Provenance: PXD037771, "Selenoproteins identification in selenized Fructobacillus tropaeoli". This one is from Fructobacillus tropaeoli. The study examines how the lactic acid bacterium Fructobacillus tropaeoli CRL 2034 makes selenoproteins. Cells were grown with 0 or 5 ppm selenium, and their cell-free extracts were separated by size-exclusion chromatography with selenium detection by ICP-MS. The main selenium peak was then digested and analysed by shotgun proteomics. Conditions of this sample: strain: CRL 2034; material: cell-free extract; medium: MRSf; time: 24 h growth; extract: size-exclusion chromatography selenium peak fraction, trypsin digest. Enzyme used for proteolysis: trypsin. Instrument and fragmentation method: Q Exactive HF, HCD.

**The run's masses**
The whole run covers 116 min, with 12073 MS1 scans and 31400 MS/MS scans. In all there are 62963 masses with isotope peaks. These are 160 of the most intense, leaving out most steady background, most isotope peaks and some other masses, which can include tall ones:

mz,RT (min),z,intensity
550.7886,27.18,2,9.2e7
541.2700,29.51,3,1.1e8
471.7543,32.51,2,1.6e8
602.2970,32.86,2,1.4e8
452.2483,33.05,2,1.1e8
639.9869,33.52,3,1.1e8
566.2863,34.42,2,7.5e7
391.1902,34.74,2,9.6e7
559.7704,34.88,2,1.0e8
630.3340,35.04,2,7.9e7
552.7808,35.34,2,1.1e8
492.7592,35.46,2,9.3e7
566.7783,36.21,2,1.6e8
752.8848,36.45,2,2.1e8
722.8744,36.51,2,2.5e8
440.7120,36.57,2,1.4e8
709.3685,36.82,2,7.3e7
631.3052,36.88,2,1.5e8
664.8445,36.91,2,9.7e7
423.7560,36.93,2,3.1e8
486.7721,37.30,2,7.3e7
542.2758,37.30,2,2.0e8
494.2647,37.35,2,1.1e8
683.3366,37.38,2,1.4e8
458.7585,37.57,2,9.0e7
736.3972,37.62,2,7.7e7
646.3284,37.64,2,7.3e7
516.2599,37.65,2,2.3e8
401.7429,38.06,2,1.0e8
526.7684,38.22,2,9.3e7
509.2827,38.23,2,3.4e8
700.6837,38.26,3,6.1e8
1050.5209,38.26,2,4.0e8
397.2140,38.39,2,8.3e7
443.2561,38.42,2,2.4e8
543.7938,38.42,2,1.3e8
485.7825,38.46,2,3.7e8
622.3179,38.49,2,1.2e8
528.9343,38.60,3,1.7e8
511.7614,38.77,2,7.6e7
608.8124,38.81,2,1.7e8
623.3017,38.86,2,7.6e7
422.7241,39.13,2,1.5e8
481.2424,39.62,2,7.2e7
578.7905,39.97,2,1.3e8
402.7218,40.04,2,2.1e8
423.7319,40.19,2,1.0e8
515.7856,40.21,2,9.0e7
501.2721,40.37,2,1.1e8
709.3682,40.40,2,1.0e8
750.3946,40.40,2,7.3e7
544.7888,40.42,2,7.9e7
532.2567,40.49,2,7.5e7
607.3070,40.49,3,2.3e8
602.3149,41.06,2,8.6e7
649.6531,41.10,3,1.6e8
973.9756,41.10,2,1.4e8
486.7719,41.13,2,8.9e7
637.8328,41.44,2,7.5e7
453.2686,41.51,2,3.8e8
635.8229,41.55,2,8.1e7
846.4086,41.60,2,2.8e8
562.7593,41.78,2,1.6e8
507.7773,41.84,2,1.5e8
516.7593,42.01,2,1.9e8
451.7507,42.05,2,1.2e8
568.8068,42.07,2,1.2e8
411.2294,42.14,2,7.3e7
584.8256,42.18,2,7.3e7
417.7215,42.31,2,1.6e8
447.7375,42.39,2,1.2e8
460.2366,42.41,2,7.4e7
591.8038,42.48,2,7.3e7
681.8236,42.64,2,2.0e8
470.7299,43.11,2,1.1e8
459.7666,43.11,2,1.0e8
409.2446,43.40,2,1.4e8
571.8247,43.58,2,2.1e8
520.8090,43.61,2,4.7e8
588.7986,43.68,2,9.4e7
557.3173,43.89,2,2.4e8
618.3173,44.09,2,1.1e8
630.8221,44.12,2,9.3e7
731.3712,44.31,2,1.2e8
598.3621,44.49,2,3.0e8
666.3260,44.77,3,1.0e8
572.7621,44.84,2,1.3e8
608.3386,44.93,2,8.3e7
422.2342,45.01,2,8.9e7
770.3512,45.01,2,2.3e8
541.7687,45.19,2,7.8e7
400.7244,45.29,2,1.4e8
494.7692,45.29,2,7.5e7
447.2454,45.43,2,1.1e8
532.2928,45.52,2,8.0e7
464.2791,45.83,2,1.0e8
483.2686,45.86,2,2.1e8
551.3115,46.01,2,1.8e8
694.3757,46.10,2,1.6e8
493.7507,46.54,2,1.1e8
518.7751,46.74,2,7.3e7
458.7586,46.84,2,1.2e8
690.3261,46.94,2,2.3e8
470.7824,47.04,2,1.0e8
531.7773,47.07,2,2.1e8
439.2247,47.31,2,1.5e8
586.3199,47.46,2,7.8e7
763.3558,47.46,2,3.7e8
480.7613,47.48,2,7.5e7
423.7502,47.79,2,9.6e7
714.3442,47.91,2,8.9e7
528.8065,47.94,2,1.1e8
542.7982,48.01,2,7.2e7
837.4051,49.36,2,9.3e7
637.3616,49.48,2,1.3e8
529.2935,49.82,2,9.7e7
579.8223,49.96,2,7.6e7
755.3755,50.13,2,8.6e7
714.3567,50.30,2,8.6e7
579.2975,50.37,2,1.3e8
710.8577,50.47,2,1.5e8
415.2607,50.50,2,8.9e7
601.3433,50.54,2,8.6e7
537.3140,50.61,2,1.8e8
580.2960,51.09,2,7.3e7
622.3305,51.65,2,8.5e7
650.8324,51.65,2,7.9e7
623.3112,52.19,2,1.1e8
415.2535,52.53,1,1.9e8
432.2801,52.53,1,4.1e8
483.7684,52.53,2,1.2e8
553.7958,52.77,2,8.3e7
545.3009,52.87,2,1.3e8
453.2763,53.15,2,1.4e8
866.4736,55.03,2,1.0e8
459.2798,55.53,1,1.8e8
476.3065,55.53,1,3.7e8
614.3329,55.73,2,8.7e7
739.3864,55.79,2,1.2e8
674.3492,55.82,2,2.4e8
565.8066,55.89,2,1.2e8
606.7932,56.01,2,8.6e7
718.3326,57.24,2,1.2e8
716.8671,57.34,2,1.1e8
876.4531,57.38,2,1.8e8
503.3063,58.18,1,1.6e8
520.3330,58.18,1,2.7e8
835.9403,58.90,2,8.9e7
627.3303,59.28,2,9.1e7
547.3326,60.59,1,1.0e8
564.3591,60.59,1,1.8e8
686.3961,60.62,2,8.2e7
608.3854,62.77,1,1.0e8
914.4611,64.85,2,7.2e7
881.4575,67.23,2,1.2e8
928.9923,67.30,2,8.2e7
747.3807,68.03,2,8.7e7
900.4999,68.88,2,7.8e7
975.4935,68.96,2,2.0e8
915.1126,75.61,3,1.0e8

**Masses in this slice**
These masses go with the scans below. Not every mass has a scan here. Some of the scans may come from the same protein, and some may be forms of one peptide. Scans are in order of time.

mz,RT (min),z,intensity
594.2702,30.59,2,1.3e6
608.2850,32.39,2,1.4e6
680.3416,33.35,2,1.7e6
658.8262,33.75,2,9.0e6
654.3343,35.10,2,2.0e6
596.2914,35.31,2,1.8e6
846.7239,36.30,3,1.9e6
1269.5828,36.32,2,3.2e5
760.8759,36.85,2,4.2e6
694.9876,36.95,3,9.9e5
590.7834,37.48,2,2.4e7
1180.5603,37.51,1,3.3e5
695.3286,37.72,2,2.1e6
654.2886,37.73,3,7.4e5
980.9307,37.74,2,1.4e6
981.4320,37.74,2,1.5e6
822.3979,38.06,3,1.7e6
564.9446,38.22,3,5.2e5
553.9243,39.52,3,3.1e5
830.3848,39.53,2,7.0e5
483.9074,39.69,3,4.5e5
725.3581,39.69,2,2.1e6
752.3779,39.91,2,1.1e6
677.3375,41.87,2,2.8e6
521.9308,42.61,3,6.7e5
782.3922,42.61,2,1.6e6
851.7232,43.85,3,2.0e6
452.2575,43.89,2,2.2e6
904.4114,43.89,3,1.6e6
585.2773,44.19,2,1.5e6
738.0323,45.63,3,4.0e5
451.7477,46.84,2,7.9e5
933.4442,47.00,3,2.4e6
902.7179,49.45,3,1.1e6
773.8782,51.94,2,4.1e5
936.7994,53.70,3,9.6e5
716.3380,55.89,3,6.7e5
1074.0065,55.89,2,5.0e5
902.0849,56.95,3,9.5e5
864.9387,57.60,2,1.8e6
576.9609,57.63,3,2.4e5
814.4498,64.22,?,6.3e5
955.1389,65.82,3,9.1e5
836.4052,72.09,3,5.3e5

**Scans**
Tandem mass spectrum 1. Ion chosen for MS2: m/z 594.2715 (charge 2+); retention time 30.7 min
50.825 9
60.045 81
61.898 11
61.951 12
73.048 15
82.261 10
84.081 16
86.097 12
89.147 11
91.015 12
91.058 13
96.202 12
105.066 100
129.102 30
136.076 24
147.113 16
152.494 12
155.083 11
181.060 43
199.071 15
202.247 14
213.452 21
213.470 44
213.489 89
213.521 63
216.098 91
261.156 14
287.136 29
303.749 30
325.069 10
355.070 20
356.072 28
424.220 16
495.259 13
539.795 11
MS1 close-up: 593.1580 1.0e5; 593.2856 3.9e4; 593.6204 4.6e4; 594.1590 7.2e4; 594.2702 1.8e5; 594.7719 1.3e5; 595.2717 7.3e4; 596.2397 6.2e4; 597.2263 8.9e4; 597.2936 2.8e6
Annotation: 216.098 (b2), 60.045 (a1), 129.102 (y1-H2O), 287.136 (b3), 136.076 (Imm-Y), 84.081 (Imm-K-NH3), 147.113 (y1), 424.220 (y3), 199.071 (b2-NH3), 261.156 (y2), 495.259 (y4)
First choice: SQAYQDAYNK 99%

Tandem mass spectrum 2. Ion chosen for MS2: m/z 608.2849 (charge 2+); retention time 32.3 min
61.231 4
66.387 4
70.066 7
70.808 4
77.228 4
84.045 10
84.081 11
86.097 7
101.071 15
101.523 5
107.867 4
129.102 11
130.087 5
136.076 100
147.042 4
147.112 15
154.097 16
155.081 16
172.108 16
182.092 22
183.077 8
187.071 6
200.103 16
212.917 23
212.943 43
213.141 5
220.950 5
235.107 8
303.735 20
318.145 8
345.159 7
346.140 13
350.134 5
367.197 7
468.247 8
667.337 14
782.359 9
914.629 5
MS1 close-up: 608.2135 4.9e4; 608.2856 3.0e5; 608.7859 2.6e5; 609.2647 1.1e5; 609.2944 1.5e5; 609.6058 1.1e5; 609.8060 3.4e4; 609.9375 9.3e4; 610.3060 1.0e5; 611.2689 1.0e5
Annotation: 136.076 (Imm-Y), 182.092 (b2-H2O), 200.103 (b2), 172.108 (a2), 101.071 (a1), 147.112 (y1), 667.337 (y6), 346.140 (b3-NH3), 84.081 (Imm-K-NH3), 129.102 (y1-H2O), 84.045 (Imm-Q-NH3), 782.359 (y7), 183.077 (b2-NH3), 235.107 (int. AY), 468.247 (y4), 367.197 (y3), 345.159 (b3-H2O), 187.071 (int. AD), 130.087 (y1-NH3), 350.134 (int. YAD)
First choice: QAYADAQTGYK 99%

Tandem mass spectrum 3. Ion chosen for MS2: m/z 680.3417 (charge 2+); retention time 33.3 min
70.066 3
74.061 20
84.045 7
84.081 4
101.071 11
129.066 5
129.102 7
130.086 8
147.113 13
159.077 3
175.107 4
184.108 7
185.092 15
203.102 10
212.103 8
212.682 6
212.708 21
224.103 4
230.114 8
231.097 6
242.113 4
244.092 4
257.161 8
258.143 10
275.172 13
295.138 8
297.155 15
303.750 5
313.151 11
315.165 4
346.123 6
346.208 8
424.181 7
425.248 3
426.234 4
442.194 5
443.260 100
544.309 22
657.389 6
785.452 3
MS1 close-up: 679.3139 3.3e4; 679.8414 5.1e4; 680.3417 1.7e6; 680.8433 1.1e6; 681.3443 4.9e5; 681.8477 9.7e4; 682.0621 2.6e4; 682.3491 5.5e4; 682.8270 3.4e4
Annotation: 443.260 (y4), 544.309 (y5), 74.061 (Imm-T), 297.155 (int. PAQ), 185.092 (int. TT-H2O), 275.172 (y2), 147.113 (y1), 313.151 (b4-H2O), 101.071 (a2), 258.143 (y2-NH3), 203.102 (int. TT), 257.161 (y2-H2O), 212.103 (b3-H2O), 130.086 (y1-NH3), 230.114 (b3), 346.208 (y3), 129.102 (y1-H2O), 84.045 (Imm-E-H2O), 657.389 (y6), 346.123 (int. TED), 231.097 (int. TE), 129.066 (b2), 442.194 (b5-H2O), 84.081 (Imm-K-NH3), 244.092 (int. DQ), 426.234 (y4-NH3), 175.107 (int. TT-CO), 70.066 (Imm-P), 159.077 (int. GT), 425.248 (y4-H2O), 785.452 (y7)
First choice: AGTTEDQLTPAQK 99%

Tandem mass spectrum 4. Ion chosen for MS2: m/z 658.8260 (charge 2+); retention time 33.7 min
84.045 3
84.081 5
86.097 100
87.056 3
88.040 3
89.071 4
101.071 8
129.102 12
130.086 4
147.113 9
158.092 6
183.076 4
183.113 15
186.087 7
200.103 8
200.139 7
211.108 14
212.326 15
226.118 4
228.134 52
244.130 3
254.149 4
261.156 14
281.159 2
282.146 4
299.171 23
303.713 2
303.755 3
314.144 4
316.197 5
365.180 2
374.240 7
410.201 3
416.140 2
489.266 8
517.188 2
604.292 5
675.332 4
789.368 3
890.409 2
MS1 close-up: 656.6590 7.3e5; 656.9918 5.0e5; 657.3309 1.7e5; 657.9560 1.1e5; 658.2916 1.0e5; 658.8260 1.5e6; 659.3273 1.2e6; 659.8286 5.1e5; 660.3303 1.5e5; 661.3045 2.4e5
Annotation: 86.097 (Imm-L/I), 228.134 (int. IN), 261.156 (y2), 129.102 (y1-H2O), 147.113 (y1), 489.266 (y4), 200.139 (int. IN-CO), 374.240 (y3), 186.087 (b2), 158.092 (a2), 84.081 (Imm-K-NH3), 604.292 (y5), 130.086 (y1-NH3), 87.056 (Imm-N), 88.040 (Imm-D), 244.130 (y2-NH3)
First choice: ANGSPKGTDDINK 99%

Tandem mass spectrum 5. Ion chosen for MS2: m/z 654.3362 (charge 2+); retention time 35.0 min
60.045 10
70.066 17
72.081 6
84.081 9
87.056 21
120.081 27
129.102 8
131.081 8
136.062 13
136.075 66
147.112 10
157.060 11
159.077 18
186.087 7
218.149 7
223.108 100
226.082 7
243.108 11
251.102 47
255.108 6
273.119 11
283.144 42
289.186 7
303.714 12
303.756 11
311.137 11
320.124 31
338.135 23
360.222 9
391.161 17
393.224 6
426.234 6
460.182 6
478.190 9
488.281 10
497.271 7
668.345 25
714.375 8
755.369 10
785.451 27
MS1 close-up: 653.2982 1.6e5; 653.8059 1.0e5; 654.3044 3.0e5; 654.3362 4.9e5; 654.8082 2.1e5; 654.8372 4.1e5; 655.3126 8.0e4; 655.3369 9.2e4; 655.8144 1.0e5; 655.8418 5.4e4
Annotation: 223.108 (a2), 136.075 (Imm-Y), 251.102 (b2), 320.124 (b3-H2O), 785.451 (y8), 338.135 (b3), 87.056 (Imm-N), 159.077 (int. SA), 391.161 (b4-H2O), 70.066 (Imm-P), 273.119 (int. SAN), 60.045 (a1), 147.112 (y1), 488.281 (y5), 84.081 (Imm-K-NH3), 360.222 (y4), 131.081 (int. SA-CO), 129.102 (y1-H2O), 497.271 (int. PTVQA), 218.149 (y2), 186.087 (int. AN), 289.186 (y3), 426.234 (int. PTVQ), 393.224 (y8^2), 72.081 (Imm-V), 255.108 (int. SAN-H2O)
First choice: SYSANPTVQAAAK 99%

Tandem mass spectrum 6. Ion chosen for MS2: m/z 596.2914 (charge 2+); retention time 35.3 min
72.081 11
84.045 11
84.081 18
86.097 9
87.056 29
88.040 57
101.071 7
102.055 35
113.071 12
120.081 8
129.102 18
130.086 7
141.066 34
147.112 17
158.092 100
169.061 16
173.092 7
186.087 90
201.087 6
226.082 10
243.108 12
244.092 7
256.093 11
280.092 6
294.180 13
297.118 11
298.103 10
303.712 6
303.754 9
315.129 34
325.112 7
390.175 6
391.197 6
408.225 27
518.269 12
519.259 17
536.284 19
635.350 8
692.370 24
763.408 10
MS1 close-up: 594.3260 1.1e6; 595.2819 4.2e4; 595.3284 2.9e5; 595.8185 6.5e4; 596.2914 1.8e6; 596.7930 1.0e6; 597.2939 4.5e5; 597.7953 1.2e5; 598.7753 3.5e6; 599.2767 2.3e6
Annotation: 158.092 (a2), 186.087 (b2), 102.055 (Imm-E), 315.129 (b3), 87.056 (a1), 408.225 (y3), 692.370 (y6), 536.284 (y4), 129.102 (y1-H2O), 84.081 (Imm-K-NH3), 519.259 (y4-NH3), 147.112 (y1), 169.061 (b2-NH3), 294.180 (y2), 243.108 (int. QN), 518.269 (y4-H2O), 297.118 (b3-H2O), 72.081 (Imm-V), 84.045 (Imm-E-H2O), 226.082 (int. EN-H2O), 763.408 (y7), 298.103 (b3-NH3), 120.081 (Imm-F), 635.350 (y5), 244.092 (int. EN), 101.071 (Imm-Q), 173.092 (int. AE-CO), 130.086 (y1-NH3), 390.175 (int. QNF), 391.197 (y3-NH3), 201.087 (int. AE)
First choice: NAENAGVQNFK 99%

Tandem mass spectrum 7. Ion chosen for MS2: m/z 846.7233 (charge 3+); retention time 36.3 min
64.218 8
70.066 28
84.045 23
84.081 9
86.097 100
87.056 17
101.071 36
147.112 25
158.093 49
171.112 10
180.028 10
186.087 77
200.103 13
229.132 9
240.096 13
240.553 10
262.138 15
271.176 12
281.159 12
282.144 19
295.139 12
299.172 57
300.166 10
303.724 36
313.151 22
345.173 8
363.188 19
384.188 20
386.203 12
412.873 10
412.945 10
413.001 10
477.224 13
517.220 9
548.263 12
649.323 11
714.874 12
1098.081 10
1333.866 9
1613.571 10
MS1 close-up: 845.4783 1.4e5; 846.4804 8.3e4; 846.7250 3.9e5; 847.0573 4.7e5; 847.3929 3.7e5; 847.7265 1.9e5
Annotation: 86.097 (Imm-L/I), 186.087 (b2), 299.172 (b3), 158.093 (a2), 101.071 (Imm-Q), 70.066 (Imm-P), 147.112 (y1), 84.045 (Imm-Q-NH3), 313.151 (int. PTN), 384.188 (int. PTNA), 282.144 (b3-NH3), 363.188 (y3), 87.056 (a1), 262.138 (y2), 477.224 (y4), 200.103 (int. AQ), 386.203 (b4), 548.263 (y5), 295.139 (int. PTN-H2O), 281.159 (b3-H2O), 271.176 (a3), 649.323 (y6), 84.081 (Imm-K-NH3), 345.173 (y3-H2O)
First choice: NALSGSTTTPTNAAQQSGSDTANTDK 90%

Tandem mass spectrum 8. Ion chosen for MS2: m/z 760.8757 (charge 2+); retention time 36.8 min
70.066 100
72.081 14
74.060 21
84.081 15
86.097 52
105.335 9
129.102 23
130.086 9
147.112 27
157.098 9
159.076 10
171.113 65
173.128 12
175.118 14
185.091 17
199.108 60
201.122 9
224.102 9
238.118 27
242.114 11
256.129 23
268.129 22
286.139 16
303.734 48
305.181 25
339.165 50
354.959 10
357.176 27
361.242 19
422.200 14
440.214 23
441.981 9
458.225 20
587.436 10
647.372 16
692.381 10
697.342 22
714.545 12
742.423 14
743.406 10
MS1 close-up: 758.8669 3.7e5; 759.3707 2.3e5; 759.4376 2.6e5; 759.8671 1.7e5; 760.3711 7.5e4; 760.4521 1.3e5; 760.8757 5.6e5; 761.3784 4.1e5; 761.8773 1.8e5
Annotation: 70.066 (Imm-P), 171.113 (a2), 199.108 (b2), 86.097 (Imm-L/I), 339.165 (b4-H2O), 238.118 (int. PSA-H2O), 357.176 (b4), 147.112 (y1), 256.129 (int. PSA), 440.214 (b5-H2O), 129.102 (y1-H2O), 268.129 (b3-H2O), 74.060 (a1), 458.225 (b5), 361.242 (y3), 185.091 (int. PS), 286.139 (b3), 647.372 (y6), 84.081 (Imm-K-NH3), 72.081 (Imm-V), 173.128 (int. TV-CO), 159.076 (int. SA), 130.086 (y1-NH3), 157.098 (int. PS-CO), 201.122 (int. TV)
First choice: TPSATVSDDSAQTIK 99%

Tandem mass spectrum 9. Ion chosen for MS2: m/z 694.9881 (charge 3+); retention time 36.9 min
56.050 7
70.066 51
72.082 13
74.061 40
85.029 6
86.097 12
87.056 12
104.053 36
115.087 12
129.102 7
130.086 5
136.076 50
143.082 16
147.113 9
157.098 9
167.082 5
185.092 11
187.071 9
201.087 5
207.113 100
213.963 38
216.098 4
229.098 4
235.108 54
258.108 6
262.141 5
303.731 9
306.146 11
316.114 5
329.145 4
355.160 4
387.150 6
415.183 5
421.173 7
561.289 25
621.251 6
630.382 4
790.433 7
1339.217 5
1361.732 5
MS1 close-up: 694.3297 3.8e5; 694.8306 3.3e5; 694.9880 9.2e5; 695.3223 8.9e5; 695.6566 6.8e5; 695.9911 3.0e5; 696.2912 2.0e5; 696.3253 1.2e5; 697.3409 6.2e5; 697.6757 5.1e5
Annotation: 207.113 (a2), 235.108 (b2), 70.066 (Imm-P), 136.076 (Imm-Y), 74.061 (y1^2), 561.289 (y5), 72.082 (Imm-V), 87.056 (Imm-N), 185.092 (int. PS), 306.146 (b3), 157.098 (int. PS-CO), 147.113 (y1), 187.071 (int. AD), 421.173 (b4), 129.102 (y1-H2O), 387.150 (int. ADAE), 258.108 (int. ADA), 621.251 (b6), 415.183 (int. DAEV), 167.082 (int. PS-H2O), 316.114 (int. DAE), 201.087 (int. AE), 130.086 (y1-NH3), 216.098 (int. NT)
First choice: AYADAEVNNTTPSSTPSTEK 90%

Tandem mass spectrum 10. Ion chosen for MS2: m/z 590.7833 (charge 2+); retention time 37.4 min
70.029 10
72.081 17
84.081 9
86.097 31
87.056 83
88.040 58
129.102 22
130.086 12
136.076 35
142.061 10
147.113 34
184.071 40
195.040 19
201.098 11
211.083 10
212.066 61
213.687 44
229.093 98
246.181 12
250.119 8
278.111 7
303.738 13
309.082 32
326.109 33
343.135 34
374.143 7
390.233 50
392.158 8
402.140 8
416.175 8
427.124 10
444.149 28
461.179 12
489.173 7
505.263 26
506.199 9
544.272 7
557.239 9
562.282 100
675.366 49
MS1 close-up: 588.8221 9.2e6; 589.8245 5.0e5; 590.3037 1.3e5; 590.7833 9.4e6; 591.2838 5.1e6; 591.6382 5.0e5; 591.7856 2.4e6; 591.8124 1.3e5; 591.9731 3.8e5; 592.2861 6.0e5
Annotation: 562.282 (y6), 229.093 (b2), 87.056 (a1), 212.066 (b2-NH3), 390.233 (y4), 675.366 (y7), 136.076 (Imm-Y), 147.113 (y1), 343.135 (b3), 326.109 (b3-NH3), 86.097 (Imm-L/I), 505.263 (y5), 129.102 (y1-H2O), 72.081 (Imm-V), 130.086 (y1-NH3), 246.181 (y2), 201.098 (a2), 211.083 (b2-H2O), 506.199 (b4), 84.081 (Imm-K-NH3), 250.119 (int. NY-CO), 392.158 (int. NNY), 544.272 (y6-H2O), 278.111 (int. NY), 489.173 (b4-NH3)
First choice: NNNYLGN[Deamidated]GSVK 99%

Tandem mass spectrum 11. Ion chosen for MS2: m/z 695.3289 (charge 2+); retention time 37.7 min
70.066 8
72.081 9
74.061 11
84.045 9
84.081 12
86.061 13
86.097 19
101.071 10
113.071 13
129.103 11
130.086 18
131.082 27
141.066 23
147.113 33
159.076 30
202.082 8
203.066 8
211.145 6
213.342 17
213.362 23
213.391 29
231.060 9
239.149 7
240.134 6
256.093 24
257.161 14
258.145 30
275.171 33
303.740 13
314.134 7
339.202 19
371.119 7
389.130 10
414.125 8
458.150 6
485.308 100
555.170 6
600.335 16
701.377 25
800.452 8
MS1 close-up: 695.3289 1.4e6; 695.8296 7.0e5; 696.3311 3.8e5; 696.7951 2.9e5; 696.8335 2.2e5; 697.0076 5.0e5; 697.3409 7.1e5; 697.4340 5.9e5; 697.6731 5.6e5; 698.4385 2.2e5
Annotation: 485.308 (y4), 147.113 (y1), 275.171 (y2), 258.145 (y2-NH3), 159.076 (b2), 131.082 (a2), 701.377 (y6), 256.093 (b3-H2O), 141.066 (b2-H2O), 86.097 (Imm-L/I), 339.202 (int. PIQ), 130.086 (y1-NH3), 600.335 (y5), 257.161 (y2-H2O), 84.081 (Imm-K-NH3), 129.103 (y1-H2O), 74.061 (Imm-T), 389.130 (b4), 101.071 (Imm-Q), 231.060 (int. DD), 84.045 (Imm-Q-NH3), 72.081 (Imm-V), 70.066 (Imm-P), 202.082 (int. SN), 203.066 (int. DS), 800.452 (y7), 314.134 (int. TDP), 371.119 (b4-H2O), 458.150 (b5-H2O), 211.145 (int. PI)
First choice: GTDDSNVTDPIQK 99%

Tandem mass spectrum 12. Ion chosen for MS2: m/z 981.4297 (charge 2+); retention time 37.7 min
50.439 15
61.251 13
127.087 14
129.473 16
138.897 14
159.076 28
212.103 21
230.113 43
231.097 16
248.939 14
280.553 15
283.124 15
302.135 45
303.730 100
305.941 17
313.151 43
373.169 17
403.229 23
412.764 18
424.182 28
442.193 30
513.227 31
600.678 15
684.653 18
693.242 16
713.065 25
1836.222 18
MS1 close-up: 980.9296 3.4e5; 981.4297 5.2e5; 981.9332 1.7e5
Annotation: 302.135 (int. ATE), 313.151 (b4-H2O), 230.113 (b3), 513.227 (b6-H2O), 442.193 (b5-H2O), 159.076 (b2), 403.229 (y4), 212.103 (b3-H2O), 373.169 (int. ATEA)
First choice: TGATEAAGYDDAQSGYNAAK with an M+1 precursor 60% / none of these 40%

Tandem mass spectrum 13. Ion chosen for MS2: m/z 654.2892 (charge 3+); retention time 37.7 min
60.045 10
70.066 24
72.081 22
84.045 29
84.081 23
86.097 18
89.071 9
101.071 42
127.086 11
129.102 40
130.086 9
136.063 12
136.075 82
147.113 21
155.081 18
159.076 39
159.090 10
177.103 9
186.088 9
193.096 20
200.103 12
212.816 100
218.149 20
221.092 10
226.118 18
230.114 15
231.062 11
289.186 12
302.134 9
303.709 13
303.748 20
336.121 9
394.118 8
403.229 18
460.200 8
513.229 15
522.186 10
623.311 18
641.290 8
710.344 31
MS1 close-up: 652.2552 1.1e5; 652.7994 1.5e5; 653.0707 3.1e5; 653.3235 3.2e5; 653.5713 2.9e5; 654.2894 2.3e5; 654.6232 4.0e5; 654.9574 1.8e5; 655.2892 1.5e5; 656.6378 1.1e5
Annotation: 136.075 (Imm-Y), 101.071 (Imm-Q), 129.102 (y1-H2O), 159.076 (b2), 710.344 (y7), 84.045 (Imm-E-H2O), 84.081 (Imm-K-NH3), 147.113 (y1), 218.149 (y2), 403.229 (y4), 623.311 (y6), 513.229 (b6-H2O), 230.114 (b3), 200.103 (int. AAG), 289.186 (y3), 60.045 (Imm-S), 302.134 (int. ATE), 130.086 (y1-NH3), 336.121 (int. GYD), 460.200 (b5), 641.290 (b8-H2O)
First choice: TGATEAAGYDDAQSGYNAAK 90%

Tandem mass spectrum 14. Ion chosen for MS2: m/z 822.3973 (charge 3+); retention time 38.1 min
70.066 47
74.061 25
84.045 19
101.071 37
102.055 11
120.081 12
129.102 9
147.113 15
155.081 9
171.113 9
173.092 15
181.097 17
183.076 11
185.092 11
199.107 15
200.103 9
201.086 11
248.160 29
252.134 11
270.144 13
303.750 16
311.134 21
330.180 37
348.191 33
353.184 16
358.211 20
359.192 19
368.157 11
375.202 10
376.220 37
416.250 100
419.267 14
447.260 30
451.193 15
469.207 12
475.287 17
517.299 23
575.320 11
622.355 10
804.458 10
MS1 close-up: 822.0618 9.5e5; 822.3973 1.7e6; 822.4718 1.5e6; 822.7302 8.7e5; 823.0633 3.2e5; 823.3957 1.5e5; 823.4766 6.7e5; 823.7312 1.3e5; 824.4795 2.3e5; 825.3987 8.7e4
Annotation: 416.250 (y4), 70.066 (Imm-P), 101.071 (Imm-Q), 248.160 (y2), 74.061 (y1^2), 517.299 (y5), 311.134 (b3-H2O), 84.045 (Imm-E-H2O), 181.097 (int. PT-H2O), 147.113 (y1), 199.107 (int. PT), 173.092 (a2), 270.144 (int. PTA), 469.207 (b5-H2O), 102.055 (a1), 183.076 (b2-H2O), 201.086 (b2), 252.134 (int. PTA-H2O), 368.157 (b4-H2O), 171.113 (int. PT-CO), 129.102 (y1-H2O), 200.103 (int. AQ)
First choice: EAQGTATSAEPTATTTTDNVTPATK with an M+1 precursor 60% / none of these 40%

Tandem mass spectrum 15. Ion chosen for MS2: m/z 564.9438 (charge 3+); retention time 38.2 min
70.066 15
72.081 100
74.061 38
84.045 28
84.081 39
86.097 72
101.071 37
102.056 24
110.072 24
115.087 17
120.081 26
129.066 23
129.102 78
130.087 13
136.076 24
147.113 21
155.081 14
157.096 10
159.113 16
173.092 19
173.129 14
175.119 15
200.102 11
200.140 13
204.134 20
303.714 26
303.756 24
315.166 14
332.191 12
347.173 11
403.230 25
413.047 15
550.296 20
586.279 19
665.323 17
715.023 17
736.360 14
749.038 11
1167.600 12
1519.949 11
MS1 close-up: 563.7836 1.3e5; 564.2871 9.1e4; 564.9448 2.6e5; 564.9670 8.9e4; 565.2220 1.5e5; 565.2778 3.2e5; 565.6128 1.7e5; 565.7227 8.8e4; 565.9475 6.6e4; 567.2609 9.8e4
Annotation: 129.102 (y1-H2O), 84.081 (Imm-K-NH3), 74.061 (y1^2), 101.071 (Imm-Q), 84.045 (Imm-E-H2O), 120.081 (Imm-F), 403.230 (y4), 102.056 (Imm-E), 147.113 (y1), 204.134 (y2), 550.296 (y5), 586.279 (b6), 665.323 (y6), 736.360 (y7), 315.166 (y3-NH3), 200.140 (b2), 130.087 (y1-NH3), 332.191 (y3), 347.173 (int. FAQ), 200.102 (int. AGA)
First choice: AKADAEATAGAADFAQGK 99%

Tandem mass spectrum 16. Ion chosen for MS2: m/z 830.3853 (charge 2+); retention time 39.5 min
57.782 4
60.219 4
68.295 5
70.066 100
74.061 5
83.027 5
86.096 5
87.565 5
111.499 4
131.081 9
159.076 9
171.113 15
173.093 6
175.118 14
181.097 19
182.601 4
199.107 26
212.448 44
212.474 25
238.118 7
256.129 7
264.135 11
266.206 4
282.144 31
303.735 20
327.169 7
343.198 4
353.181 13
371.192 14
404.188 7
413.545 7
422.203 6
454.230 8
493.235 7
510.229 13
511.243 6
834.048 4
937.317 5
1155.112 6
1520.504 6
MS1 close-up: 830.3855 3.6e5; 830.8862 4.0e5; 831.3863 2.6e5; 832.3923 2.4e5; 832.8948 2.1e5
Annotation: 70.066 (Imm-P), 371.192 (int. APTT), 175.118 (y1), 510.229 (y4), 131.081 (a2), 159.076 (b2), 256.129 (b3), 238.118 (b3-H2O), 511.243 (b6-H2O), 74.061 (Imm-T)
First choice: SAPTTATAASQYGYDR 90%

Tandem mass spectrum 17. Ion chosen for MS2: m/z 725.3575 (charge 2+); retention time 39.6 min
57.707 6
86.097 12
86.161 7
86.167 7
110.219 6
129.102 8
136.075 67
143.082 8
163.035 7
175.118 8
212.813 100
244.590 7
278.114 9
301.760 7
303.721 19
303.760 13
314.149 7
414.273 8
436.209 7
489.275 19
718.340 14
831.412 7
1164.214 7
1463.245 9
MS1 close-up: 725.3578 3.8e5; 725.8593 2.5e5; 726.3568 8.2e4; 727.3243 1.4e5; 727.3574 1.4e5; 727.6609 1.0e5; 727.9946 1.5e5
Annotation: 136.075 (Imm-Y), 489.275 (y5), 718.340 (y7), 86.097 (Imm-L/I), 143.082 (b2), 175.118 (y1)
First choice: AAYNQAINDTAAAR 90%

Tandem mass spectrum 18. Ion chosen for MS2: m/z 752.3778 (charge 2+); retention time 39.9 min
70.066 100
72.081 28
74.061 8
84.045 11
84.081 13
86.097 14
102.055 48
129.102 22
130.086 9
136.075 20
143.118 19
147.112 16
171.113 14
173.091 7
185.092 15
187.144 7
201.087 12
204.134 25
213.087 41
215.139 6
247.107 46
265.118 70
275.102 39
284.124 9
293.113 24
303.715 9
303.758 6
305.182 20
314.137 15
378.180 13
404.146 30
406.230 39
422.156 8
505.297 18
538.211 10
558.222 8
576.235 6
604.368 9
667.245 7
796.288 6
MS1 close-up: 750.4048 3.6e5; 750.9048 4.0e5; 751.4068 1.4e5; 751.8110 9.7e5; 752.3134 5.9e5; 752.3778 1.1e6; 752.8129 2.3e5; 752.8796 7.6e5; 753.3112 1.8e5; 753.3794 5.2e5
Annotation: 70.066 (Imm-P), 406.230 (y4), 72.081 (Imm-V), 204.134 (y2), 129.102 (y1-H2O), 305.182 (y3), 143.118 (a2), 505.297 (y5), 147.112 (y1), 314.137 (int. PDT), 171.113 (b2), 84.081 (Imm-K-NH3), 284.124 (int. APD), 604.368 (y6), 130.086 (y1-NH3), 74.061 (Imm-T)
First choice: VAPDTNGNMVVTTGK 99%

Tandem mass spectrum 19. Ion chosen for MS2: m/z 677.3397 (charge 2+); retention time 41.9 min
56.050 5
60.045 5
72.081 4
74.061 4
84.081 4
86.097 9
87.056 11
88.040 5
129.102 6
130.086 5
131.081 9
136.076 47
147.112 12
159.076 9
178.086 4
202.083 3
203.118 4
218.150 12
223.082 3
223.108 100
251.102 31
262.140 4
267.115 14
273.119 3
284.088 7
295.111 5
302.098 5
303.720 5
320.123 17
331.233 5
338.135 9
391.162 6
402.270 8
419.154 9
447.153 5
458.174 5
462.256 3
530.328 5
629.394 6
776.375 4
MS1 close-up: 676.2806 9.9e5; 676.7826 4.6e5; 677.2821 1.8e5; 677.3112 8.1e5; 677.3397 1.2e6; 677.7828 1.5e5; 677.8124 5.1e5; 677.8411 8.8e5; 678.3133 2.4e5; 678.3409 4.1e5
Annotation: 223.108 (a2), 136.076 (Imm-Y), 251.102 (b2), 320.123 (b3-H2O), 218.150 (y2), 147.112 (y1), 87.056 (Imm-N), 338.135 (b3), 159.076 (int. SA), 131.081 (int. SA-CO), 86.097 (Imm-L/I), 402.270 (y4), 129.102 (y1-H2O), 391.162 (b4-H2O), 629.394 (y6), 331.233 (y3), 88.040 (Imm-D), 530.328 (y5), 130.086 (y1-NH3), 60.045 (a1), 84.081 (Imm-K-NH3), 72.081 (Imm-V), 273.119 (int. SAN), 202.083 (int. NS)
First choice: SYSANSDVQALAK 90%

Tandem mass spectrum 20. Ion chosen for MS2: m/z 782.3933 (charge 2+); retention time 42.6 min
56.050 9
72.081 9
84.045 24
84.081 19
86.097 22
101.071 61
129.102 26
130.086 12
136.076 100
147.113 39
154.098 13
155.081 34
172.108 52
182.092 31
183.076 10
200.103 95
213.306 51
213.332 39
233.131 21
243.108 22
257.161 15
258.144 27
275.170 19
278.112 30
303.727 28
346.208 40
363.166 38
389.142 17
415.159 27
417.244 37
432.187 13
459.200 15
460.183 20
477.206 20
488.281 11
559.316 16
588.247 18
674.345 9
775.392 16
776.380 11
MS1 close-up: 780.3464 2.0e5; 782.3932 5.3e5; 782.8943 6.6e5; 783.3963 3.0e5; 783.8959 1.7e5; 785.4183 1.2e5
Annotation: 136.076 (Imm-Y), 200.103 (b2), 101.071 (a1), 172.108 (a2), 346.208 (y3), 147.113 (y1), 363.166 (b3), 417.244 (y4), 182.092 (b2-H2O), 278.112 (int. YN), 258.144 (y2-NH3), 129.102 (y1-H2O), 84.045 (Imm-Q-NH3), 86.097 (Imm-L/I), 243.108 (int. NQ), 460.183 (b4-NH3), 477.206 (b4), 84.081 (Imm-K-NH3), 275.170 (y2), 559.316 (y6), 775.392 (y8), 459.200 (b4-H2O), 257.161 (y2-H2O), 130.086 (y1-NH3), 488.281 (y5), 183.076 (b2-NH3), 674.345 (y7)
First choice: QAYNQALTDAAAAQK 99%

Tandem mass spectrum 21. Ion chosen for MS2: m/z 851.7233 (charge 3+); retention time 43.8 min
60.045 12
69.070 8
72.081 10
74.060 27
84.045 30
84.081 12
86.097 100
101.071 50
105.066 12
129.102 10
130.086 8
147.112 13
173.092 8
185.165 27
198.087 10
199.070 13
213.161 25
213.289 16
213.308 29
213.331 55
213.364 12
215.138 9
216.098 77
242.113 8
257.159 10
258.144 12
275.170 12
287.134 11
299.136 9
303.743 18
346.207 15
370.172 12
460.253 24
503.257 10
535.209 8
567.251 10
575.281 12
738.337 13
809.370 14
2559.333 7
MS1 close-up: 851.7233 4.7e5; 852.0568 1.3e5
Annotation: 86.097 (Imm-L/I), 216.098 (int. GTG), 101.071 (Imm-Q), 84.045 (Imm-Q-NH3), 74.060 (y1^2), 460.253 (y4), 346.207 (y3), 809.370 (y7), 147.112 (y1), 738.337 (y6), 575.281 (y5), 258.144 (y2-NH3), 60.045 (Imm-S), 84.081 (Imm-K-NH3), 275.170 (y2), 287.134 (int. ASQ), 198.087 (int. GTG-H2O), 72.081 (Imm-V), 129.102 (y1-H2O), 567.251 (b6), 257.159 (y2-H2O), 130.086 (y1-NH3)
First choice: N[Deamidated]GTGHVSGTDTASQITNTAYDNAQK with an M+1 precursor 90%

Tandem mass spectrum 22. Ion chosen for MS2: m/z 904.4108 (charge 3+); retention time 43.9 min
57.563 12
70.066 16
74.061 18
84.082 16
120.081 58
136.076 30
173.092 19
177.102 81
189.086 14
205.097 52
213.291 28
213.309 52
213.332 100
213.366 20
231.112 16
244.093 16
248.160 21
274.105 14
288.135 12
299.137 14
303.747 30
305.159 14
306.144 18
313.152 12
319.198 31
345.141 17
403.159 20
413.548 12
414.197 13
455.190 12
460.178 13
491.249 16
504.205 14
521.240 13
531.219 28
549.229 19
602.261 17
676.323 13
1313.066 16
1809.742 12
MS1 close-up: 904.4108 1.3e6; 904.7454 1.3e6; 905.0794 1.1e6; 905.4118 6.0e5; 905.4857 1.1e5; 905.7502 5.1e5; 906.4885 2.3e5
Annotation: 177.102 (a2), 120.081 (Imm-F), 205.097 (b2), 319.198 (y3), 136.076 (Imm-Y), 531.219 (b6-H2O), 248.160 (y2), 403.159 (b4-H2O), 549.229 (b6), 173.092 (int. TA), 74.061 (y1^2), 306.144 (b3), 345.141 (int. TDGA), 602.261 (b7-H2O), 244.093 (int. DGA), 70.066 (Imm-P), 84.082 (Imm-K-NH3), 491.249 (y5), 189.086 (int. TS), 460.178 (b5-H2O), 676.323 (y7), 288.135 (b3-H2O)
First choice: GFTDGAAGTTATSSDPAYVAGHNAGDATK 90%

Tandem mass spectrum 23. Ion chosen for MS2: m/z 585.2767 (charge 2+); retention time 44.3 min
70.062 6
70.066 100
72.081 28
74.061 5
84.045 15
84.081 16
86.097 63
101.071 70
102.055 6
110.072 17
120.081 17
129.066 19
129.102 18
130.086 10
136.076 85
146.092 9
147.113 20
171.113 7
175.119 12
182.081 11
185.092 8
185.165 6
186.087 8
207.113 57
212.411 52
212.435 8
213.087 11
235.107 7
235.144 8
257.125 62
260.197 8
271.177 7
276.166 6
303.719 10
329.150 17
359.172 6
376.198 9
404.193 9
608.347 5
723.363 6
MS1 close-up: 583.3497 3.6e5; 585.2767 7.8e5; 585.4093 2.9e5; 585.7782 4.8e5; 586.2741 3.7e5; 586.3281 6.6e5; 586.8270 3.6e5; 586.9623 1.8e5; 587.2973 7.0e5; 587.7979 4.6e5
Annotation: 70.066 (Imm-P), 136.076 (Imm-Y), 86.097 (Imm-L/I), 207.113 (a2), 147.113 (y1), 129.102 (y1-H2O), 84.081 (Imm-K-NH3), 213.087 (int. PD), 130.086 (y1-NH3), 186.087 (int. AN), 185.092 (int. PD-CO), 260.197 (y2), 235.107 (b2), 723.363 (y6), 608.347 (y5)
First choice: AYPDDANYLK 75% / none of these 25%

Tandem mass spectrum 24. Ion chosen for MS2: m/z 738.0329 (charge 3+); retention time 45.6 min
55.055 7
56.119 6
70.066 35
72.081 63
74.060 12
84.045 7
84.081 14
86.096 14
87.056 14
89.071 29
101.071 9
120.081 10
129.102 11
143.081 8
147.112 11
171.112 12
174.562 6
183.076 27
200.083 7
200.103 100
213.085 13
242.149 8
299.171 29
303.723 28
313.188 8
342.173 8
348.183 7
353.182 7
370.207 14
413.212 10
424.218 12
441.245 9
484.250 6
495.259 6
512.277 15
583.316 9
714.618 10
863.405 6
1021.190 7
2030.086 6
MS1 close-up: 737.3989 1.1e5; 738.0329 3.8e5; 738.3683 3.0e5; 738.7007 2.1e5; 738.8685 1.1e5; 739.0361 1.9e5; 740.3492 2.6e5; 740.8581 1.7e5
Annotation: 200.103 (b2), 72.081 (Imm-V), 70.066 (Imm-P), 299.171 (b3), 183.076 (b2-NH3), 512.277 (b6), 87.056 (Imm-N), 86.096 (Imm-L/I), 370.207 (b4), 84.081 (Imm-K-NH3), 213.085 (int. PD), 171.112 (int. VA), 74.060 (y1^2), 424.218 (b5-NH3), 129.102 (y1-H2O), 147.112 (y1), 441.245 (b5), 101.071 (Imm-Q), 342.173 (int. AAAQ), 143.081 (int. AA), 313.188 (int. VAAA), 242.149 (int. VAA), 84.045 (Imm-E-H2O), 348.183 (y3), 353.182 (b4-NH3), 495.259 (b6-NH3), 863.405 (y8)
First choice: AQVAAAQAAVAANPDASDELNSK 90%

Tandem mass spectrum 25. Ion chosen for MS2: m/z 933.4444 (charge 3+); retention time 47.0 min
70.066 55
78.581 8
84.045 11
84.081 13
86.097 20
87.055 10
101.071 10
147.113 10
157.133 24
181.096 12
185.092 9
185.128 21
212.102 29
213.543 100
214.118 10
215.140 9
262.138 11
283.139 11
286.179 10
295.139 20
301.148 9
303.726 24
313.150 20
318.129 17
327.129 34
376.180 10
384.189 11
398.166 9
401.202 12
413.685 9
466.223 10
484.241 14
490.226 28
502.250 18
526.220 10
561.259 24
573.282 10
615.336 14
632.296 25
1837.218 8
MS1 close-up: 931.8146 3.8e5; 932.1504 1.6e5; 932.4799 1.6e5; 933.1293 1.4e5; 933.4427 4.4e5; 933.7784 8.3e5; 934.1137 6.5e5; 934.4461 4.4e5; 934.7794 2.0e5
Annotation: 70.066 (Imm-P), 327.129 (int. PND), 212.102 (int. NP), 490.226 (y4), 632.296 (y6), 157.133 (a2), 561.259 (y5), 185.128 (b2), 313.150 (int. PTN), 295.139 (int. PTN-H2O), 86.097 (Imm-L/I), 502.250 (b5), 318.129 (int. TDT), 484.241 (b5-H2O), 615.336 (b6), 84.081 (Imm-K-NH3), 401.202 (b4), 262.138 (y2), 384.189 (int. NAPT), 283.139 (int. NAP), 84.045 (Imm-Q-NH3), 101.071 (Imm-Q), 147.113 (y1), 376.180 (y3), 87.055 (Imm-N), 286.179 (b3), 214.118 (int. AAA), 215.140 (int. LT), 301.148 (int. AQT), 398.166 (int. PNDA)
First choice: ALTDTLAGNAPTNPNDAQTAGTAAANNDK 90%

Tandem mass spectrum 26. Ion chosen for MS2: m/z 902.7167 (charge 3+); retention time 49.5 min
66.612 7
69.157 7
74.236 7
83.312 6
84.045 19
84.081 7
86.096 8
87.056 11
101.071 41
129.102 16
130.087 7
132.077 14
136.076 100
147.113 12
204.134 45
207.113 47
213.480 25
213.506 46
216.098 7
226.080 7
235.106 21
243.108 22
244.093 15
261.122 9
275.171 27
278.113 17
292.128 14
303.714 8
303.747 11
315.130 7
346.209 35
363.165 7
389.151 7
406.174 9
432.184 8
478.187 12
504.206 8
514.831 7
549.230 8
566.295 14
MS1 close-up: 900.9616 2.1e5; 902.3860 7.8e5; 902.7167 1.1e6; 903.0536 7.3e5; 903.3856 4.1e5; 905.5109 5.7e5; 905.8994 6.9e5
Annotation: 136.076 (Imm-Y), 207.113 (a2), 204.134 (y2), 101.071 (Imm-Q), 346.209 (y4), 275.171 (y3), 243.108 (int. NQ), 235.106 (b2), 84.045 (Imm-Q-NH3), 278.113 (int. YN), 129.102 (y1-H2O), 244.093 (int. QD), 566.295 (y6), 292.128 (int. YQ), 147.113 (y1), 87.056 (Imm-N), 406.174 (int. YNQ), 549.230 (b5), 363.165 (b3), 84.081 (Imm-K-NH3), 216.098 (int. NT), 130.087 (y1-NH3), 315.130 (int. QDA)
First choice: AYQDAYNTAYNQATDGYNDGYAAGK with an M+1 precursor 65% / AYQDAYNTAYN[Deamidated]QATDGYNDGYAAGK 10% / AYQDAYN[Deamidated]TAYNQATDGYNDGYAAGK 5% / AYQDAYNTAYNQATDGYN[Deamidated]DGYAAGK 5% / none of these 15%
A deamidated peptide is hard to tell from a heavier isotope of the unmodified one.

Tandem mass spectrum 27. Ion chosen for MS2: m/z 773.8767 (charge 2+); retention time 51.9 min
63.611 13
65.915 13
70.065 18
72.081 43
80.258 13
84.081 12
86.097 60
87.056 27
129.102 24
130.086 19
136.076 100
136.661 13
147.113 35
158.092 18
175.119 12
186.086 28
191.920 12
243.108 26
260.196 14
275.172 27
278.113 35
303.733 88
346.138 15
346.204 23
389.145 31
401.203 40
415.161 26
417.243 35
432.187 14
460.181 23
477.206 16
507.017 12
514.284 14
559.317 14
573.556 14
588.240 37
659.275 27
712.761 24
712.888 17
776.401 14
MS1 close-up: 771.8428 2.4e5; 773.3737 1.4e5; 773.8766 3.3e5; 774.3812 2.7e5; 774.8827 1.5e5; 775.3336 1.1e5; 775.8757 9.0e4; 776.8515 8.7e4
Relative to scan 20, the neutral mass is about 17.03 Da lighter. Recurring here: scan 20's y1, y2, y3, y4 and y6. Shifted by that mass: that scan's b3 to 346.138, b4 to 460.181.
Annotation: 136.076 (Imm-Y), 86.097 (Imm-L/I), 401.203 (int. ALTD), 588.240 (b5), 147.113 (y1), 417.243 (y4), 275.172 (y2), 87.056 (Imm-N), 659.275 (b6), 129.102 (y1-H2O), 460.181 (b4), 346.204 (y3), 130.086 (y1-NH3), 477.206 (int. AYNQ), 346.138 (b3), 432.187 (a4), 559.317 (y6), 84.081 (Imm-K-NH3)
First choice: [Gln->pyro-Glu]-QAYNQALTDAAAAQK 99%

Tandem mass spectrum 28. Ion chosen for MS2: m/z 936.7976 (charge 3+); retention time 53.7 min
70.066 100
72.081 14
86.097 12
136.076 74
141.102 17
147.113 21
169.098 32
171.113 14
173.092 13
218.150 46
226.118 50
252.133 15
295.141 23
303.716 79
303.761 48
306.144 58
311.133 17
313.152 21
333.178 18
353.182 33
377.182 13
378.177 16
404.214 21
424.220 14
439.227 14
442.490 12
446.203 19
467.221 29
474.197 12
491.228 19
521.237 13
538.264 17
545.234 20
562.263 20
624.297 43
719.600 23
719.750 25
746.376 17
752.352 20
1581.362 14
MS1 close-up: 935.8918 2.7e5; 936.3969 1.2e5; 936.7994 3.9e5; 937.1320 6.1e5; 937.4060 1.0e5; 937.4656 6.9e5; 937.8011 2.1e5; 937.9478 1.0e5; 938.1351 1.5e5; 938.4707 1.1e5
Annotation: 70.066 (Imm-P), 136.076 (Imm-Y), 306.144 (b3), 226.118 (int. PAG), 218.150 (y2), 624.297 (y6), 169.098 (int. AP), 295.141 (int. NPT-H2O), 313.152 (int. NPT), 404.214 (y4), 147.113 (y1), 562.263 (b6), 545.234 (b6-NH3), 752.352 (y7), 491.228 (b5), 333.178 (y3), 141.102 (int. AP-CO), 746.376 (b8), 72.081 (Imm-V), 377.182 (b4), 173.092 (int. TA), 86.097 (Imm-L/I), 474.197 (b5-NH3)
First choice: AAYANALANPTATAPAGSTAATVQGYADAK 90%

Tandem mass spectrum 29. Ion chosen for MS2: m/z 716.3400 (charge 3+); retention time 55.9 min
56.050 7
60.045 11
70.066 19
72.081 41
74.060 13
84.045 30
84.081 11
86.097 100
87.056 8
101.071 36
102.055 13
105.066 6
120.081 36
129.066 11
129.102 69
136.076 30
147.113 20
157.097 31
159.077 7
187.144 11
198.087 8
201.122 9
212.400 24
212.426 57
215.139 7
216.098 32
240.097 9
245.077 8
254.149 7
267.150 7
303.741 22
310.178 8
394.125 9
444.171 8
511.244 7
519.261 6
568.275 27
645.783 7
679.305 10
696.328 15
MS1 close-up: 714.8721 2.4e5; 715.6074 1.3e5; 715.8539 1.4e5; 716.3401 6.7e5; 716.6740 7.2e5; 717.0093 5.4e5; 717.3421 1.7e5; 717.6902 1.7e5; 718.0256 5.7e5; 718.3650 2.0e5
Annotation: 86.097 (Imm-L/I), 129.102 (a2), 72.081 (Imm-V), 101.071 (Imm-Q), 120.081 (Imm-F), 216.098 (int. SQ), 157.097 (b2), 136.076 (Imm-Y), 84.045 (Imm-E-H2O), 568.275 (y5), 147.113 (y1), 696.328 (y6), 74.060 (y1^2), 102.055 (Imm-E), 84.081 (Imm-K-NH3), 187.144 (int. TI-CO), 129.066 (int. AG), 60.045 (Imm-S), 679.305 (y6-NH3), 198.087 (int. SQ-H2O), 310.178 (y2), 245.077 (int. DE), 444.171 (int. ADEQ), 87.056 (Imm-N), 159.077 (int. GT), 215.139 (int. TI), 511.244 (y4), 519.261 (b5)
First choice: GVSQFFADEQAGTIQGSNYK 90%

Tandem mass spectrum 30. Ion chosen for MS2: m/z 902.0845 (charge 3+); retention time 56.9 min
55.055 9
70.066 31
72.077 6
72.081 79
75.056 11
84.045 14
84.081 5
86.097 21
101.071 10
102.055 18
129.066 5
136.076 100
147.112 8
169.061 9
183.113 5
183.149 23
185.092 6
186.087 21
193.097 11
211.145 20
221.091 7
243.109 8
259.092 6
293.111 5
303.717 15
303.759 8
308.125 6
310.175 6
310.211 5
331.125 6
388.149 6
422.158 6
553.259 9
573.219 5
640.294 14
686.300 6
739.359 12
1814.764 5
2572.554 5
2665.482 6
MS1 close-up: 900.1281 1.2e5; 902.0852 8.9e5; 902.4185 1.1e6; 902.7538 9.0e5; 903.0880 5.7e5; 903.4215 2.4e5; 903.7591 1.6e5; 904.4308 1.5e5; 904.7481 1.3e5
Annotation: 136.076 (Imm-Y), 72.081 (Imm-V), 70.066 (Imm-P), 183.149 (int. PI-CO), 186.087 (b2), 86.097 (Imm-L/I), 211.145 (int. PI), 102.055 (Imm-E), 640.294 (y6), 84.045 (Imm-E-H2O), 739.359 (y7), 193.097 (int. GY-CO), 101.071 (Imm-Q), 553.259 (y5), 169.061 (b2-NH3), 147.112 (y1), 243.109 (int. NQ), 221.091 (int. GY), 310.175 (y2), 259.092 (int. EE), 331.125 (int. QSD), 686.300 (b7), 308.125 (int. GYS), 185.092 (int. SP), 388.149 (b4), 573.219 (b6), 293.111 (int. YE), 310.211 (int. PIV), 84.081 (Imm-K-NH3)
First choice: GQSDGQLNQYEEVGYSPIVSGDAYK 90%

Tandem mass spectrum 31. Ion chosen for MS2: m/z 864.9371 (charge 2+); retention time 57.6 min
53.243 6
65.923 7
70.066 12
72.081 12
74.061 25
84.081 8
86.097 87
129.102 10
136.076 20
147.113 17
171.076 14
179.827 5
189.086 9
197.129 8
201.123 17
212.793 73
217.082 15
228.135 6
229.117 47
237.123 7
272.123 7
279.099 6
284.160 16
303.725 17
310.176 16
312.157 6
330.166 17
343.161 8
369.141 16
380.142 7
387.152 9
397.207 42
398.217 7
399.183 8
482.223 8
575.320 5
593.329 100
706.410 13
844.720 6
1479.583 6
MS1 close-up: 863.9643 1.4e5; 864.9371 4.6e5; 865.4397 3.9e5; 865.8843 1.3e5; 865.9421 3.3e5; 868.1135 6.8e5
Annotation: 593.329 (y5), 86.097 (Imm-L/I), 229.117 (b2), 397.207 (y3), 74.061 (Imm-T), 136.076 (Imm-Y), 201.123 (a2), 147.113 (y1), 330.166 (b3), 310.176 (y2), 284.160 (int. PVS), 217.082 (int. DT), 171.076 (int. TS-H2O), 706.410 (y6), 72.081 (Imm-V), 70.066 (Imm-P), 129.102 (y1-H2O), 189.086 (int. TS), 343.161 (int. DGGI), 399.183 (b4-H2O), 197.129 (int. PV), 84.081 (Imm-K-NH3), 380.142 (int. TYD), 312.157 (b3-H2O), 279.099 (int. YD), 228.135 (int. GGI), 575.320 (y5-H2O)
First choice: IDTSTYDGGIIPVSYK 90%

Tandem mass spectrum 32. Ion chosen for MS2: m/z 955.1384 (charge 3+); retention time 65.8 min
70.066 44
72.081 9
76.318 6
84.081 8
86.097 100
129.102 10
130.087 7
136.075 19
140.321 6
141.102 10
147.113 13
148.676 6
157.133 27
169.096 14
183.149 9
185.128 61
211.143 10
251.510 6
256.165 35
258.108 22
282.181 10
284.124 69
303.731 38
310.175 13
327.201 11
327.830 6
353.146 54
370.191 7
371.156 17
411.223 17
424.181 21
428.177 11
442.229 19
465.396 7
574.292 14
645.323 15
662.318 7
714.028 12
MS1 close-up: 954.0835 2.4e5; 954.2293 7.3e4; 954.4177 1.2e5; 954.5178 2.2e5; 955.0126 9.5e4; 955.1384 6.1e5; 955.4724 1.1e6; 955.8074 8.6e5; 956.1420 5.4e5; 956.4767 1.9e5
Annotation: 86.097 (Imm-L/I), 284.124 (int. ADP), 185.128 (b2), 70.066 (Imm-P), 256.165 (b3), 157.133 (a2), 258.108 (int. AAD), 136.075 (Imm-Y), 442.229 (b5), 371.156 (int. PADS), 411.223 (y3), 645.323 (y5), 574.292 (y4), 169.096 (int. PA), 147.113 (y1), 310.175 (y2), 327.201 (b4), 428.177 (int. PGASD), 211.143 (int. LP), 282.181 (int. LPA), 141.102 (int. PA-CO), 129.102 (y1-H2O), 183.149 (int. LP-CO), 84.081 (Imm-K-NH3), 130.087 (y1-NH3)
First choice: ALAADPGASDTLPADSALANDPLAAYTYK 90%

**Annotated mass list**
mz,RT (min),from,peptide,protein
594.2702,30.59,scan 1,SQAYQDAYNK,Gram-positive cocci surface proteins LPxTG domain-containing protein (A0ABM9N162)
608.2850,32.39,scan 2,QAYADAQTGYK,Gram-positive cocci surface proteins LPxTG domain-containing protein (A0ABM9N162)
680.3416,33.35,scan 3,AGTTEDQLTPAQK,Gram-positive cocci surface proteins LPxTG domain-containing protein (A0ABM9N162)
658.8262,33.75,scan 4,ANGSPKGTDDINK,Gram-positive cocci surface proteins LPxTG domain-containing protein (A0ABM9N162)
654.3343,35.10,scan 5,SYSANPTVQAAAK,Gram-positive cocci surface proteins LPxTG domain-containing protein (A0ABM9N162)
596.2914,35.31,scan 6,NAENAGVQNFK,Gram-positive cocci surface proteins LPxTG domain-containing protein (A0ABM9N162)
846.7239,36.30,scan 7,NALSGSTTTPTNAAQQSGSDTANTDK,Gram-positive cocci surface proteins LPxTG domain-containing protein (A0ABM9N162)
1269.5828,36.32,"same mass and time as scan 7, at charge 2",NALSGSTTTPTNAAQQSGSDTANTDK,Gram-positive cocci surface proteins LPxTG domain-containing protein (A0ABM9N162)
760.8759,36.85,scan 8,TPSATVSDDSAQTIK,Gram-positive cocci surface proteins LPxTG domain-containing protein (A0ABM9N162)
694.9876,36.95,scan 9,AYADAEVNNTTPSSTPSTEK,Gram-positive cocci surface proteins LPxTG domain-containing protein (A0ABM9N162)
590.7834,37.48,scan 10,NNNYLGN[Deamidated]GSVK,Gram-positive cocci surface proteins LPxTG domain-containing protein (A0ABM9N162)
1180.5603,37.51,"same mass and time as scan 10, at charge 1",NNNYLGN[Deamidated]GSVK,Gram-positive cocci surface proteins LPxTG domain-containing protein (A0ABM9N162)
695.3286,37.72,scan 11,GTDDSNVTDPIQK,Gram-positive cocci surface proteins LPxTG domain-containing protein (A0ABM9N162)
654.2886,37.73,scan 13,TGATEAAGYDDAQSGYNAAK,Gram-positive cocci surface proteins LPxTG domain-containing protein (A0ABM9N162)
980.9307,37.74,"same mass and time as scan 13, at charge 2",TGATEAAGYDDAQSGYNAAK,Gram-positive cocci surface proteins LPxTG domain-containing protein (A0ABM9N162)
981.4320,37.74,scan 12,TGATEAAGYDDAQSGYNAAK with an M+1 precursor (uncertain),"Gram-positive cocci surface proteins LPxTG domain-containing protein (A0ABM9N162), if the peptide is right"
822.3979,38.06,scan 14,EAQGTATSAEPTATTTTDNVTPATK with an M+1 precursor (uncertain),"Gram-positive cocci surface proteins LPxTG domain-containing protein (A0ABM9N162), if the peptide is right"
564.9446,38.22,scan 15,AKADAEATAGAADFAQGK,Gram-positive cocci surface proteins LPxTG domain-containing protein (A0ABM9N162)
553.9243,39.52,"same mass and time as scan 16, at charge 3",SAPTTATAASQYGYDR,Gram-positive cocci surface proteins LPxTG domain-containing protein (A0ABM9N162)
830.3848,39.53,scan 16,SAPTTATAASQYGYDR,Gram-positive cocci surface proteins LPxTG domain-containing protein (A0ABM9N162)
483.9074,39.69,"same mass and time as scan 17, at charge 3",AAYNQAINDTAAAR,Gram-positive cocci surface proteins LPxTG domain-containing protein (A0ABM9N162)
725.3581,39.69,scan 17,AAYNQAINDTAAAR,Gram-positive cocci surface proteins LPxTG domain-containing protein (A0ABM9N162)
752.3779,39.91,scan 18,VAPDTNGNMVVTTGK,Gram-positive cocci surface proteins LPxTG domain-containing protein (A0ABM9N162)
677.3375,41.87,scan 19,SYSANSDVQALAK,Gram-positive cocci surface proteins LPxTG domain-containing protein (A0ABM9N162)
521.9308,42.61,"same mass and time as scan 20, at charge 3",QAYNQALTDAAAAQK,Gram-positive cocci surface proteins LPxTG domain-containing protein (A0ABM9N162)
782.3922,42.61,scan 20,QAYNQALTDAAAAQK,Gram-positive cocci surface proteins LPxTG domain-containing protein (A0ABM9N162)
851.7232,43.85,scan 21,N[Deamidated]GTGHVSGTDTASQITNTAYDNAQK with an M+1 precursor,Gram-positive cocci surface proteins LPxTG domain-containing protein (A0ABM9N162)
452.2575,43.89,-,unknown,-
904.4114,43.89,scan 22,GFTDGAAGTTATSSDPAYVAGHNAGDATK,Gram-positive cocci surface proteins LPxTG domain-containing protein (A0ABM9N162)
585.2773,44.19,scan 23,AYPDDANYLK (uncertain),"Gram-positive cocci surface proteins LPxTG domain-containing protein (A0ABM9N162), if the peptide is right"
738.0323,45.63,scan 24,AQVAAAQAAVAANPDASDELNSK,Gram-positive cocci surface proteins LPxTG domain-containing protein (A0ABM9N162)
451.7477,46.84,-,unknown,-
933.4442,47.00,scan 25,ALTDTLAGNAPTNPNDAQTAGTAAANNDK,Gram-positive cocci surface proteins LPxTG domain-containing protein (A0ABM9N162)
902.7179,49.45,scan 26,AYQDAYNTAYNQATDGYNDGYAAGK with an M+1 precursor (uncertain),Gram-positive cocci surface proteins LPxTG domain-containing protein (A0ABM9N162)
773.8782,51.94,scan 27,[Gln->pyro-Glu]-QAYNQALTDAAAAQK,Gram-positive cocci surface proteins LPxTG domain-containing protein (A0ABM9N162)
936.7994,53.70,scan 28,AAYANALANPTATAPAGSTAATVQGYADAK,Gram-positive cocci surface proteins LPxTG domain-containing protein (A0ABM9N162)
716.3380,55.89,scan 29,GVSQFFADEQAGTIQGSNYK,Gram-positive cocci surface proteins LPxTG domain-containing protein (A0ABM9N162)
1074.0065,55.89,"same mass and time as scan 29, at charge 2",GVSQFFADEQAGTIQGSNYK,Gram-positive cocci surface proteins LPxTG domain-containing protein (A0ABM9N162)
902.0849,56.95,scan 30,GQSDGQLNQYEEVGYSPIVSGDAYK,Gram-positive cocci surface proteins LPxTG domain-containing protein (A0ABM9N162)
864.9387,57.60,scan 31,IDTSTYDGGIIPVSYK,Gram-positive cocci surface proteins LPxTG domain-containing protein (A0ABM9N162)
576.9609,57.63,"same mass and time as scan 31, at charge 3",IDTSTYDGGIIPVSYK,Gram-positive cocci surface proteins LPxTG domain-containing protein (A0ABM9N162)
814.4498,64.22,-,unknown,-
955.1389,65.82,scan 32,ALAADPGASDTLPADSALANDPLAAYTYK,Gram-positive cocci surface proteins LPxTG domain-containing protein (A0ABM9N162)
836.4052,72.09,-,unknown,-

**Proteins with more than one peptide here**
- Scans 1, 2, 3, 4, 5, 6, 7, 8, 9, 10, 11, 13, 15, 16, 17, 18, 19, 20, 21, 22, 24, 25, 26, 27, 28, 29, 30, 31 and 32: 28 peptides of Gram-positive cocci surface proteins LPxTG domain-containing protein (R53137_KAKDMLNK_01483, A0ABM9N162). These scans cover residues 311-321, 872-887, 934-948, 1060-1109, 1239-1263, 1300-1364, 1422-1436, 1455-1524, 1538-1566, 1644-1656, 1723-1755, 1817-1841, 1918-1931, 1951-1963, 1972-2000, 2011-2048, 2161-2173, 2302-2311 and 2831-2864 of its 3096 residues. Scans 12, 14 and 23 may belong here too.